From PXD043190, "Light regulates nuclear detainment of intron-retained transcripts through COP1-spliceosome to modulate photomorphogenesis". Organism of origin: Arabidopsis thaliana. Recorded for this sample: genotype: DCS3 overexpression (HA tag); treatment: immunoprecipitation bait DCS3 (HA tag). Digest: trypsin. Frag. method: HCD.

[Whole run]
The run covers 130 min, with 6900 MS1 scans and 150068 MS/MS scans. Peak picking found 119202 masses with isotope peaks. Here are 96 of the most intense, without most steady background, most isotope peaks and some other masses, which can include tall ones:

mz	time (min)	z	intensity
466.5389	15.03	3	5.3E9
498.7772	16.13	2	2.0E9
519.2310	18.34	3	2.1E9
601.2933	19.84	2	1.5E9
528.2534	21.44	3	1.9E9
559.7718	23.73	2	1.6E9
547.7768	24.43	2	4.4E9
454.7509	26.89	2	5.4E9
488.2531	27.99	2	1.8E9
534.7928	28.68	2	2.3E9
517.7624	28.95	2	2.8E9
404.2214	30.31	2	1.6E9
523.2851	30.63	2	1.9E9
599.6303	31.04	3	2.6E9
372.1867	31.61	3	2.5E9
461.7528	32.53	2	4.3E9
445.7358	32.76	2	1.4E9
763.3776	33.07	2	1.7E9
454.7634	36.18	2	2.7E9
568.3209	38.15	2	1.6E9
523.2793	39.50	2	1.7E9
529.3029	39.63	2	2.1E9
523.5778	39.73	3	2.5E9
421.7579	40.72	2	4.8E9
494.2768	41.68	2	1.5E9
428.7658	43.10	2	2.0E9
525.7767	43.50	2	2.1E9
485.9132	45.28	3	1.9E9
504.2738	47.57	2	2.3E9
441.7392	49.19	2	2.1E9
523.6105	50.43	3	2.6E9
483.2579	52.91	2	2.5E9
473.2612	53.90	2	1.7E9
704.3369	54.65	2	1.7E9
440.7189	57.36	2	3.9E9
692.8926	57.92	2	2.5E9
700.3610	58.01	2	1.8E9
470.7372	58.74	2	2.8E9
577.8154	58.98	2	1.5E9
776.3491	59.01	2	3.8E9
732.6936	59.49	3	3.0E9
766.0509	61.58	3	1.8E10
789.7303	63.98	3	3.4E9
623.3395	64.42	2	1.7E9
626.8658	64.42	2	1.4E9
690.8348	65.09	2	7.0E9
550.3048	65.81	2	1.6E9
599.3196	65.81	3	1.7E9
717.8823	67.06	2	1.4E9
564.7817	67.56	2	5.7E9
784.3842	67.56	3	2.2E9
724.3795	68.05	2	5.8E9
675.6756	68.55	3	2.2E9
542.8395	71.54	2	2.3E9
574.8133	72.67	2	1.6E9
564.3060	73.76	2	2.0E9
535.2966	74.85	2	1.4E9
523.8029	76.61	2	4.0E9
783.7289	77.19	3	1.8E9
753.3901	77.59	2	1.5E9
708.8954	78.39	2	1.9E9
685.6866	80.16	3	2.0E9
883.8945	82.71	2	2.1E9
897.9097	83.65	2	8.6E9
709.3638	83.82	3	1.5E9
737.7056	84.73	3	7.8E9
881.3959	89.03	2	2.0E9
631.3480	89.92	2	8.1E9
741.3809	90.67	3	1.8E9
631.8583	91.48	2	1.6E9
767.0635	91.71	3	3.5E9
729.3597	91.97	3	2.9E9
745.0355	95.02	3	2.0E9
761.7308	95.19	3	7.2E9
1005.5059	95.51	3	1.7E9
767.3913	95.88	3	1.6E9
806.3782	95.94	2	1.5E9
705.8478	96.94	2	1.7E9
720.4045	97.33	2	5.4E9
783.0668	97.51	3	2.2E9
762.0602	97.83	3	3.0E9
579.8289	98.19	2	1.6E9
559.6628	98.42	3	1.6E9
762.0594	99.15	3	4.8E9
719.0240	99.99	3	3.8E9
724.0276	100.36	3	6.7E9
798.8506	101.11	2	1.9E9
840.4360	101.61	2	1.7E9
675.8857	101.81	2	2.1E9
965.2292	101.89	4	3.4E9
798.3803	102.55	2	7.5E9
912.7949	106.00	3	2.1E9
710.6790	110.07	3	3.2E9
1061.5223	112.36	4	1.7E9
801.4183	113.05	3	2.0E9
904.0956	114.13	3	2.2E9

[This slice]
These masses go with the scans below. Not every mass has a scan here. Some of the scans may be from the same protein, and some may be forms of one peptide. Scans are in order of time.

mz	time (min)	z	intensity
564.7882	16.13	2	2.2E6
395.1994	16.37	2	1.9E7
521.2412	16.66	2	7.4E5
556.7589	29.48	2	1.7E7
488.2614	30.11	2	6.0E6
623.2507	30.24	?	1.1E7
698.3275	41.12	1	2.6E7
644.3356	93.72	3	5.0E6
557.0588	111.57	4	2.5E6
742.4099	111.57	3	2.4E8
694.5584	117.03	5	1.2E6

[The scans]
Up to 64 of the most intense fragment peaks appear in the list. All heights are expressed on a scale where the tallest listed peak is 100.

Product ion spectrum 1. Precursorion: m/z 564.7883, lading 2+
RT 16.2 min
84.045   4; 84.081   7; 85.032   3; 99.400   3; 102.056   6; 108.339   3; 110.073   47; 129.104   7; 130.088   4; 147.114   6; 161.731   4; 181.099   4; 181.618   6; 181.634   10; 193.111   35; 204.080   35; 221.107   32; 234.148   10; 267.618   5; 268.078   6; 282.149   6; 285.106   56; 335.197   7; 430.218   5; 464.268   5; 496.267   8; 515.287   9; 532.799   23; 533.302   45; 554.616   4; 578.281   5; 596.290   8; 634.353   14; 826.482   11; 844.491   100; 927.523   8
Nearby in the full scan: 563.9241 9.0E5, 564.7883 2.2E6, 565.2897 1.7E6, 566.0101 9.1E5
Labelled peaks:
imm K-NH3	84.081
imm H	110.073
y1-H2O	129.104
y1-NH3	130.088
y1	147.114
b2-CH4SO	221.107
y2	234.148
b2	285.106
y3	335.197
y9-CH4SO^2+	464.268
y9^2+	496.267
y5-H2O	515.287
p-CH4SO^2+	532.799
y5	533.302
b5-H2O	578.281
b5	596.290
y6	634.353
y8-H2O	826.482
y8	844.491
y9-CH4SO	927.523
ID: HM[+15.9949]PLTPTTSK
Assignment confidence: 99%
Not ruled out: -
From: D-3-phosphoglycerate dehydrogenase 1, chloroplastic (PGDH1, O49485)

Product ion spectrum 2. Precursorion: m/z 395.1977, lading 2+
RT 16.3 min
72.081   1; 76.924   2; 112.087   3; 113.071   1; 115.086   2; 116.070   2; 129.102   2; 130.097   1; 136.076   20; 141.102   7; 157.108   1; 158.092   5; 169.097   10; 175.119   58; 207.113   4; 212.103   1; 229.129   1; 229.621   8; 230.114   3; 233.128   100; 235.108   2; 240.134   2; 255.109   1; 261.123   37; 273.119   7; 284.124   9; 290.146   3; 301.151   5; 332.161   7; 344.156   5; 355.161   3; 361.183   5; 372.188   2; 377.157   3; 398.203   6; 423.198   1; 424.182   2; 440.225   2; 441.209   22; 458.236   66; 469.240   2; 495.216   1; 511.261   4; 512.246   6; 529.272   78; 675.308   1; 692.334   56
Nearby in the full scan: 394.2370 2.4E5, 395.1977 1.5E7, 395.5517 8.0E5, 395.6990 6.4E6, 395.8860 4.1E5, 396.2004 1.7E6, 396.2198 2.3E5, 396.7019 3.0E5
Labelled peaks:
imm R-NH3	112.087
imm Y	136.076
internal AP-CO	141.102
y1-H2O	157.108
y1-NH3	158.092
internal AP	169.097
y1	175.119
internal YA-CO	207.113
y4^2+	229.621
a2	233.128
internal YA	235.108
internal APA	240.134
b2	261.123
y2-NH3	273.119
internal PAD	284.124
y2	290.146
b3	332.161
y3-NH3	344.156
internal APAD	355.161
y3	361.183
y4-H2O	440.225
y4-NH3	441.209
y4	458.236
y5-H2O	511.261
y5-NH3	512.246
y5	529.272
y6-NH3	675.308
y6	692.334
ID: PYAPADR
Assignment confidence: 99%
Not ruled out: -
From: D-3-phosphoglycerate dehydrogenase 1, chloroplastic (PGDH1, O49485) (or a close relative)

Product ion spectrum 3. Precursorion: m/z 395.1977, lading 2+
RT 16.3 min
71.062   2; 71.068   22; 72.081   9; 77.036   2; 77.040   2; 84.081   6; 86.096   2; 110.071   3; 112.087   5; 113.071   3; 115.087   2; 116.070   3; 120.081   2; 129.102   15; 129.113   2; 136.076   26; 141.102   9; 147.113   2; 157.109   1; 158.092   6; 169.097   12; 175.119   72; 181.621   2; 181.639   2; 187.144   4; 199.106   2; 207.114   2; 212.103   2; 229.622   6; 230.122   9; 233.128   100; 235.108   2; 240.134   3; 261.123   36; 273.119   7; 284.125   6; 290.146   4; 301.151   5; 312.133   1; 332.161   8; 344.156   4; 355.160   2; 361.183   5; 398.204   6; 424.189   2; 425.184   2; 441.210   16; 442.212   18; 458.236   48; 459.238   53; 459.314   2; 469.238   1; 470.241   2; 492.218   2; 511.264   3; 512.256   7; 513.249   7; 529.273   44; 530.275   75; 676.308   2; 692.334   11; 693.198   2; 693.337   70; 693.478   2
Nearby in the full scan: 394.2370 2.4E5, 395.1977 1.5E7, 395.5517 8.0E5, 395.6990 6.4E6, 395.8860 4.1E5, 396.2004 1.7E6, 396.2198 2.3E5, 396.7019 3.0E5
The same precursor as scan 2 and at about the same time. The peaks in common include that scan's b3, y1, y2, y3, y4, y4^2+, y5 and y6.
Labelled peaks:
imm R-NH3	112.087
imm R	129.113
imm Y	136.076
internal AP-CO	141.102
y1-H2O	157.109
y1-NH3	158.092
internal AP	169.097
y1	175.119
internal YA-CO	207.114
y4^2+	229.622
a2	233.128
internal YA	235.108
internal APA	240.134
b2	261.123
y2-NH3	273.119
internal PAD	284.125
y2	290.146
b3	332.161
y3-NH3	344.156
internal APAD	355.160
y3	361.183
y4-NH3	441.210
y4	458.236
y5-H2O	511.264
y5	529.273
y6	692.334
ID: PYAPADR
Assignment confidence: 99%
Not ruled out: -
From: D-3-phosphoglycerate dehydrogenase 1, chloroplastic (PGDH1, O49485) (or a close relative)

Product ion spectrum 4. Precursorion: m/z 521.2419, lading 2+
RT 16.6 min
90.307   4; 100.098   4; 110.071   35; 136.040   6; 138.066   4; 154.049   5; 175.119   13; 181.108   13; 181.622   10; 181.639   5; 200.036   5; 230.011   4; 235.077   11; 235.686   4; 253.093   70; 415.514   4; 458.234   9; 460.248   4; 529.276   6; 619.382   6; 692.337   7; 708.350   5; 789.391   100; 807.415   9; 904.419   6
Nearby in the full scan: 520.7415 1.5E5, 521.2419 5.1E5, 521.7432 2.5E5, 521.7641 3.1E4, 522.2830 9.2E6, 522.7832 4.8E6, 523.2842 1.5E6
Compared with scan 2, the neutral mass is about 252.09 Da heavier. Recurring here: that scan's y1, y4, y5 and y6.
Labelled peaks:
imm H	110.071
y1	175.119
b2	253.093
y4	458.234
y5	529.276
y6	692.337
y7	789.391
y8	904.419
ID: HDPYAPADR
Assignment confidence: 99%
Not ruled out: -
From: D-3-phosphoglycerate dehydrogenase 1, chloroplastic (PGDH1, O49485) (or a close relative)

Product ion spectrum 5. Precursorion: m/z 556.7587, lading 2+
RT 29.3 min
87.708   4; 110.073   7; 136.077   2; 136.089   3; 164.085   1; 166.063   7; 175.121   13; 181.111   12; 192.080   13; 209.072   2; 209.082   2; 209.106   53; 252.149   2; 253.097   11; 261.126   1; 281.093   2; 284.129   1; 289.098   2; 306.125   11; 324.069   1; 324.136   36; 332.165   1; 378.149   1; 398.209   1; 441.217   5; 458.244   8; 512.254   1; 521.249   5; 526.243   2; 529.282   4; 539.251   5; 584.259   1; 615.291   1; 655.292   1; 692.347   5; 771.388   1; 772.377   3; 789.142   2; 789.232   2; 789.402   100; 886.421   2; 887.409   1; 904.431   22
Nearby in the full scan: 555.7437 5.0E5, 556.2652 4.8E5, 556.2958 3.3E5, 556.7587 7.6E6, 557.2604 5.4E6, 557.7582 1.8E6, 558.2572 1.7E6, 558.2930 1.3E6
Against scan 4, the neutral mass is about 71.03 Da heavier. Recurring here: that scan's y1, y4, y5, y6, y7 and y8. Moved by the same mass: that scan's b2 to 324.136 (b3 here).
Labelled peaks:
imm H	110.073
imm Y	136.077
y1	175.121
a2	181.111
b2	209.106
internal HD	253.097
internal PY	261.126
internal PAD	284.129
b3-H2O	306.125
b3	324.136
internal PYA	332.165
y4-NH3	441.217
y4	458.244
y5-NH3	512.254
y9^2+	521.249
y5	529.282
b5	584.259
internal PYAPAD	615.291
b6	655.292
y6	692.347
y7-H2O	771.388
y7-NH3	772.377
y7	789.402
y8-H2O	886.421
y8-NH3	887.409
y8	904.431
ID: AHDPYAPADR
Assignment confidence: 99%
Not ruled out: -
From: D-3-phosphoglycerate dehydrogenase 1, chloroplastic (PGDH1, O49485)

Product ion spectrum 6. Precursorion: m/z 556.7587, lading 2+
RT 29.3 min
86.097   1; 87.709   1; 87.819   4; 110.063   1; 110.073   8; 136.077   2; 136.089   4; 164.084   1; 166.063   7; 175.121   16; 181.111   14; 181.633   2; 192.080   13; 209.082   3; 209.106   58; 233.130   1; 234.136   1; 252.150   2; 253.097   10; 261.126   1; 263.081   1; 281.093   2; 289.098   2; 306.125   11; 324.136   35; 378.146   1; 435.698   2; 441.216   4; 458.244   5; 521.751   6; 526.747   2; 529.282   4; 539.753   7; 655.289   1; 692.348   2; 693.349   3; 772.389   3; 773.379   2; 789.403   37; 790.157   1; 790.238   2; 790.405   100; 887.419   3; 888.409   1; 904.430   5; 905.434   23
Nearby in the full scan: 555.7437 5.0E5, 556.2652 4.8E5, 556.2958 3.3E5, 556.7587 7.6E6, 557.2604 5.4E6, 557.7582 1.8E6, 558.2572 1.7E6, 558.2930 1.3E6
Same precursor as scan 5 and at about the same time. Shared peaks include scan 5's b3, b6, y1, y4, y5, y6, y7 and y8.
Labelled peaks:
imm H	110.073
imm Y	136.077
y1	175.121
a2	181.111
b2	209.106
internal PY-CO	233.130
internal HD	253.097
internal PY	261.126
b3-H2O	306.125
b3	324.136
y4-NH3	441.216
y4	458.244
y5	529.282
b6	655.289
y6	692.348
y7	789.403
y8	904.430
ID: AHDPYAPADR
Assignment confidence: 99%
Not ruled out: -
From: D-3-phosphoglycerate dehydrogenase 1, chloroplastic (PGDH1, O49485)

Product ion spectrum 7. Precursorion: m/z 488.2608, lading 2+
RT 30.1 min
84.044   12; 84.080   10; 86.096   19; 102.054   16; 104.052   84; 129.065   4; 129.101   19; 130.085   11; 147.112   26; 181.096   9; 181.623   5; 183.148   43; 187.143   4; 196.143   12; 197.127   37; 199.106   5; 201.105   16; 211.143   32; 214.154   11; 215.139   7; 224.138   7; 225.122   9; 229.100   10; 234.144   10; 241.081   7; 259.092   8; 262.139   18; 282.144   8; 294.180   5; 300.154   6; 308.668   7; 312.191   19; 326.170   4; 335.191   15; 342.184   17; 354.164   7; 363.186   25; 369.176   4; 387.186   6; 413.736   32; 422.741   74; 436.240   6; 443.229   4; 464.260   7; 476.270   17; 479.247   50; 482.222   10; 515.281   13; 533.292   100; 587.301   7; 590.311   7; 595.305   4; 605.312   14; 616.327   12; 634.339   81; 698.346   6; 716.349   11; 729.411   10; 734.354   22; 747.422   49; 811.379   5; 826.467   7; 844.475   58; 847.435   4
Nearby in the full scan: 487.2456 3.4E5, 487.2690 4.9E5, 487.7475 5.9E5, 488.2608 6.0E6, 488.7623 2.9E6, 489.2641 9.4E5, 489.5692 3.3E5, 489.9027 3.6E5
Compared with scan 1, the neutral mass is about 153.06 Da lighter. Recurring here: that scan's y1, y2, y3, y5, y6 and y8. Moved by the same mass: that scan's b5 to 443.229 (b4 here).
Labelled peaks:
imm K-NH3	84.080
imm L/I	86.096
imm M	104.052
y1-H2O	129.101
y1-NH3	130.085
y1	147.112
internal TP-H2O	181.096
internal PL-CO	183.148
internal LT-CO	187.143
internal LT-H2O	197.127
internal TP	199.106
a2	201.105
internal PL	211.143
internal LT	215.139
b2	229.100
y2	234.144
internal TPT-H2O	282.144
internal PLT-H2O	294.180
internal TPT	300.154
y6-H2O^2+	308.668
internal PLT	312.191
y3	335.191
b3	342.184
internal PTTS	387.186
y8-H2O^2+	413.736
y8^2+	422.741
y4	436.240
b4	443.229
y5-H2O	515.281
y5	533.292
y6-H2O	616.327
y6	634.339
y7-H2O	729.411
y7	747.422
y8-H2O	826.467
y8	844.475
ID: MPLTPTTSK
Assignment confidence: 99%
Not ruled out: -
From: D-3-phosphoglycerate dehydrogenase 1, chloroplastic (PGDH1, O49485)

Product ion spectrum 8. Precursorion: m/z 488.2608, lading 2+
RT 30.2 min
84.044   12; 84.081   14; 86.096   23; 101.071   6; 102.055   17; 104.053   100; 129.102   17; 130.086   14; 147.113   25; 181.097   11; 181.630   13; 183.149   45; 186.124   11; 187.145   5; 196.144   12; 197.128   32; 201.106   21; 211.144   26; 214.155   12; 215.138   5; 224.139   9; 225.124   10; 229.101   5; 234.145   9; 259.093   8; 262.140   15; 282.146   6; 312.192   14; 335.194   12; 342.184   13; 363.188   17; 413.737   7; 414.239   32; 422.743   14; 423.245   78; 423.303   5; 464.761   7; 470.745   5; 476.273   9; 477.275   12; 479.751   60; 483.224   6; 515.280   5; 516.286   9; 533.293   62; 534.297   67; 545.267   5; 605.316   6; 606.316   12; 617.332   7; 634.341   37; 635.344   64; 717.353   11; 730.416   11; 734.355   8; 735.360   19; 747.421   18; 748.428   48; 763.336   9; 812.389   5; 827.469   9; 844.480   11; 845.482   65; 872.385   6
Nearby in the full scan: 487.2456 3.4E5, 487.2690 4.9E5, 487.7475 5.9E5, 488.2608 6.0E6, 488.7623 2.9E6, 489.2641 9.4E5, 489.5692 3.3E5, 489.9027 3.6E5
The same precursor as scan 7 and at about the same time. Recurring here: that scan's y1, y2, y3, y5, y6, y7, y8 and y8^2+.
Labelled peaks:
imm K-NH3	84.081
imm L/I	86.096
imm M	104.053
y1-H2O	129.102
y1-NH3	130.086
y1	147.113
a2	201.106
b2	229.101
y2	234.145
internal PLT	312.192
y3	335.194
b3	342.184
y8-H2O^2+	413.737
y8^2+	422.743
p-NH3^2+	479.751
y5-H2O	515.280
y5	533.293
y6	634.341
y7	747.421
y8	844.480
ID: MPLTPTTSK
Assignment confidence: 99%
Not ruled out: -
From: D-3-phosphoglycerate dehydrogenase 1, chloroplastic (PGDH1, O49485)

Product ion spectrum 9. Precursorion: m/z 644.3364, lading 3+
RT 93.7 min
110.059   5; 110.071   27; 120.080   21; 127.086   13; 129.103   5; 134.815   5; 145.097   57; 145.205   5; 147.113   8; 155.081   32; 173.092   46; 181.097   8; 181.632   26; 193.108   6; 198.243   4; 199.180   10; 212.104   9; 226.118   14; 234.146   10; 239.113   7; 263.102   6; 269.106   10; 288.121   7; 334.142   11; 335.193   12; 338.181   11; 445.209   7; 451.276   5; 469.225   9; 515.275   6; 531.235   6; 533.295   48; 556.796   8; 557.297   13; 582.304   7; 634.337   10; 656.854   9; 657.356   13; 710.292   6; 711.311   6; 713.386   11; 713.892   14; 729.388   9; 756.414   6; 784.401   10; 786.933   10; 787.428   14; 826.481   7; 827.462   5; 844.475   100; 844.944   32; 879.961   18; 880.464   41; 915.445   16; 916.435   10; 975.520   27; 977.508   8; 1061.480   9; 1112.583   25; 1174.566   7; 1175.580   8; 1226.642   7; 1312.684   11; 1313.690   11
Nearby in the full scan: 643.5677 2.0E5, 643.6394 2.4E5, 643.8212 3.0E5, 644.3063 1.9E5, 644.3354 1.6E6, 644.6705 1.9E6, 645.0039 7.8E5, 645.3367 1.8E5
Compared with scan 7, the neutral mass is about 955.48 Da heavier. The peaks in common include scan 7's y1, y2, y3, y5, y6 and y8.
Labelled peaks:
imm H	110.071
imm F	120.080
y1-H2O	129.103
a2	145.097
y1	147.113
b2-H2O	155.081
b2	173.092
b3-H2O	226.118
y2	234.146
internal DF	263.102
internal HM	269.106
internal TAD	288.121
internal ADF	334.142
y3	335.193
internal SLH	338.181
internal SLHM	469.225
y5-H2O	515.275
y5	533.295
y10^2+	556.796
y6	634.337
y12^2+	656.854
y12^2+ isotope	657.356
y13^2+	713.386
y13^2+ isotope	713.892
y14^2+	786.933
y14^2+ isotope	787.428
y8-H2O	826.481
y8-NH3	827.462
y8	844.475
y16^2+	879.961
y9	975.520
y10	1112.583
y12	1312.684
y12 isotope	1313.690
ID: ATADFISLHMPLTPTTSK
Assignment confidence: 99%
Not ruled out: -
From: D-3-phosphoglycerate dehydrogenase 1, chloroplastic (PGDH1, O49485)

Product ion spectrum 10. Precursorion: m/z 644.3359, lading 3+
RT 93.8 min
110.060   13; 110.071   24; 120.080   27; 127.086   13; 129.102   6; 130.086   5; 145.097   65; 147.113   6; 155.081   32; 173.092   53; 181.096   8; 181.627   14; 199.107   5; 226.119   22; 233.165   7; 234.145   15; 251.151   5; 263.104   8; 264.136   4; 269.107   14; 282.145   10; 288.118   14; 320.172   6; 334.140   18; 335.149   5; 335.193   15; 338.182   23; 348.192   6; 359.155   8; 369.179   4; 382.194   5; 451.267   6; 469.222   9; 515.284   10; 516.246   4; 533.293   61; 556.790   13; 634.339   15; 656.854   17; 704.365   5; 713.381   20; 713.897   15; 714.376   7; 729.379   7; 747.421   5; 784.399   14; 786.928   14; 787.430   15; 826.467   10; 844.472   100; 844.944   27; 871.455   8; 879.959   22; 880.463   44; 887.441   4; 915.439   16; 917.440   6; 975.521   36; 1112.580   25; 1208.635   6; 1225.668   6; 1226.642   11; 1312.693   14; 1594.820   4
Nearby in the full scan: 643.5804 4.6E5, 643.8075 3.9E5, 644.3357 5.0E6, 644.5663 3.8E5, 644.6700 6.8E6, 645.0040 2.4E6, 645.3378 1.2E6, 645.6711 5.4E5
Same precursor as scan 9 and at about the same time. Shared peaks include scan 9's y9, y10, y10^2+, y12, y12^2+, y13^2+, y14^2+ and y16^2+.
Labelled peaks:
imm H	110.071
imm F	120.080
y1-H2O	129.102
y1-NH3	130.086
a2	145.097
y1	147.113
b2-H2O	155.081
b2	173.092
internal TP-H2O	181.096
internal TP	199.107
b3-H2O	226.119
y2	234.145
internal LH	251.151
internal DF	263.104
internal HM	269.107
internal TAD	288.118
internal SLH-H2O	320.172
internal ADF	334.140
y3	335.193
internal SLH	338.182
internal FIS	348.192
b4	359.155
internal LHM	382.194
internal ISLH	451.267
internal SLHM	469.222
y5-H2O	515.284
y5	533.293
y10^2+	556.790
y6	634.339
y12^2+	656.854
y13^2+	713.381
y7	747.421
y14^2+	786.928
y14^2+ isotope	787.430
y8-H2O	826.467
y8	844.472
y16-NH3^2+	871.455
y16^2+	879.959
y16^2+ isotope	880.463
y9	975.521
y10	1112.580
y11-NH3	1208.635
y11	1225.668
y12	1312.693
ID: ATADFISLHMPLTPTTSK
Assignment confidence: 99%
Not ruled out: -
From: D-3-phosphoglycerate dehydrogenase 1, chloroplastic (PGDH1, O49485)

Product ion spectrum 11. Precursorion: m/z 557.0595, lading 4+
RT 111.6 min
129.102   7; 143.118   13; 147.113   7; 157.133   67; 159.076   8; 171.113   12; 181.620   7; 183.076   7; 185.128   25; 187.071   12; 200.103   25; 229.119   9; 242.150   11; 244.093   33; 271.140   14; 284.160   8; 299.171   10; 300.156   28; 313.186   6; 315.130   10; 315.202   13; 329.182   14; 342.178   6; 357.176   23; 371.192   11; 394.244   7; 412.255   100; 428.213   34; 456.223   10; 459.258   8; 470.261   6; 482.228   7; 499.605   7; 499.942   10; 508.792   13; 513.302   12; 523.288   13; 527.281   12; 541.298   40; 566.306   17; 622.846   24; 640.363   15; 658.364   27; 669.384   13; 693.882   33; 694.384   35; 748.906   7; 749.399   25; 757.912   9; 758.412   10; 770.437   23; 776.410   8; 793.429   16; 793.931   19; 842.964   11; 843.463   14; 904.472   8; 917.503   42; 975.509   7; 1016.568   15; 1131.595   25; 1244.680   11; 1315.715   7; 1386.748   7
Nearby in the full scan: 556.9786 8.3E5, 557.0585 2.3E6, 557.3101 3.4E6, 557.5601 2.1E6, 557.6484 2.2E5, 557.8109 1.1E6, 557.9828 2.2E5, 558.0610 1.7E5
Labelled peaks:
y1-H2O	129.102
internal GI-CO	143.118
y1	147.113
a2	157.133
internal DA-CO	159.076
internal GI	171.113
b2	185.128
internal DA	187.071
internal AQ	200.103
internal LD	229.119
internal AGI	242.150
internal DAG	244.093
internal AQA	271.140
internal VAQ	299.171
b3	300.156
y3	315.202
internal AQAA	342.178
internal LDAG	357.176
b4	371.192
y4-H2O	394.244
y4	412.255
b5	428.213
y8^2+	459.258
y9^2+	508.792
a6	513.302
b6-H2O	523.288
b6	541.298
y10^2+	566.306
y11^2+	622.846
b7	640.363
y12^2+	658.364
y6	669.384
y13^2+	693.882
y13^2+ isotope	694.384
y14-H2O^2+	748.906
y14-NH3^2+	749.399
y14^2+	757.912
y14^2+ isotope	758.412
y7	770.437
y15^2+	793.429
y15^2+ isotope	793.931
b17^2+	842.964
b17^2+ isotope	843.463
y8	917.503
y9	1016.568
y10	1131.595
y11	1244.680
y12	1315.715
y13	1386.748
ID: ALDAGIVAQAALDVFTKEPPAK
Assignment confidence: 99%
Not ruled out: -
From: D-3-phosphoglycerate dehydrogenase 1, chloroplastic (PGDH1, O49485)

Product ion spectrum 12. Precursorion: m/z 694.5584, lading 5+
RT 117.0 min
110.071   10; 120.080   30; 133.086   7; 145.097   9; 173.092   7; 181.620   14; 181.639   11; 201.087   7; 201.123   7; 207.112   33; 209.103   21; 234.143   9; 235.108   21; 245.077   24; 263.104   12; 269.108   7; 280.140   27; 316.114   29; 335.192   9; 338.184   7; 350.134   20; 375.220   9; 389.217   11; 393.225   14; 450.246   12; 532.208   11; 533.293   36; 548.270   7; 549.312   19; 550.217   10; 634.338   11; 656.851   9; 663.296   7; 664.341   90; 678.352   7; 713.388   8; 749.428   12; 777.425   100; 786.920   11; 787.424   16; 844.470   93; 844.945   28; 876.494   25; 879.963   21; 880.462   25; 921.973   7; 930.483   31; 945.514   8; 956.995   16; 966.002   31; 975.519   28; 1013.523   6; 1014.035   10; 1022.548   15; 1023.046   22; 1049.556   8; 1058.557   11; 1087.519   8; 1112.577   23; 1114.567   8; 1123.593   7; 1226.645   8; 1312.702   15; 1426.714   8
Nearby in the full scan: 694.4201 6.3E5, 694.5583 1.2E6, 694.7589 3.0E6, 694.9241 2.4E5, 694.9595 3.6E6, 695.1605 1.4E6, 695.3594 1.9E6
Compared with scan 9, this peptide measures about 1537.77 Da heavier. The peaks in common include that scan's y8, y9, y10, y12, y12^2+, y13^2+, y14^2+ and y16^2+.
Labelled peaks:
imm H	110.071
imm F	120.080
internal AT-CO	145.097
internal AT	173.092
internal EA	201.087
internal IS	201.123
internal SF-CO	207.112
b2	209.103
y2	234.143
internal SF	235.108
internal DE	245.077
internal FD	263.104
internal HM	269.108
b3	280.140
internal DEA	316.114
y3	335.192
internal SLH	338.184
internal SFD	350.134
b4-H2O	375.220
b8^2+	389.217
b4	393.225
b5	450.246
y5	533.293
b6	549.312
y6	634.338
y12^2+	656.851
b7	664.341
y13^2+	713.388
a8	749.428
b8	777.425
y14^2+	786.920
y14^2+ isotope	787.424
y8	844.470
b9	876.494
y16^2+	879.963
y16^2+ isotope	880.462
y17-NH3^2+	921.973
y17^2+	930.483
b10-H2O	945.514
y18-H2O^2+	956.995
y18^2+	966.002
y9	975.519
y19-NH3^2+	1014.035
y19^2+	1022.548
y19^2+ isotope	1023.046
y20-NH3^2+	1049.556
y10	1112.577
y12	1312.702
ID: AHAIGVDLVSFDEALATADFISLHMPLTPTTSK
Assignment confidence: 99%
Not ruled out: -
From: D-3-phosphoglycerate dehydrogenase 1, chloroplastic (PGDH1, O49485)

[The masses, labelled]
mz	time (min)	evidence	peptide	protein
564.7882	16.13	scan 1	HM[+15.9949]PLTPTTSK	PGDH1
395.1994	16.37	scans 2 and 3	PYAPADR	PGDH1 (or a close relative)
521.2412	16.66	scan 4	HDPYAPADR	PGDH1 (or a close relative)
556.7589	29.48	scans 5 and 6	AHDPYAPADR	PGDH1
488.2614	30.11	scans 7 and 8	MPLTPTTSK	PGDH1
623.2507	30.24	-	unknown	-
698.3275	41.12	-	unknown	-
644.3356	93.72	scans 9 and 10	ATADFISLHMPLTPTTSK	PGDH1
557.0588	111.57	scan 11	ALDAGIVAQAALDVFTKEPPAK	PGDH1
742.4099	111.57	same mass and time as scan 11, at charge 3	ALDAGIVAQAALDVFTKEPPAK	PGDH1
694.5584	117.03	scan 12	AHAIGVDLVSFDEALATADFISLHMPLTPTTSK	PGDH1

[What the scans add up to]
- Scans 1, 2, 3, 4, 5, 6, 7, 8, 9, 10, 11 and 12: 8 peptides of D-3-phosphoglycerate dehydrogenase 1, chloroplastic (PGDH1, O49485). These scans cover residues 228-270 and 303-324 of its 603 residues. 2 of the peptides could also come from a close relative.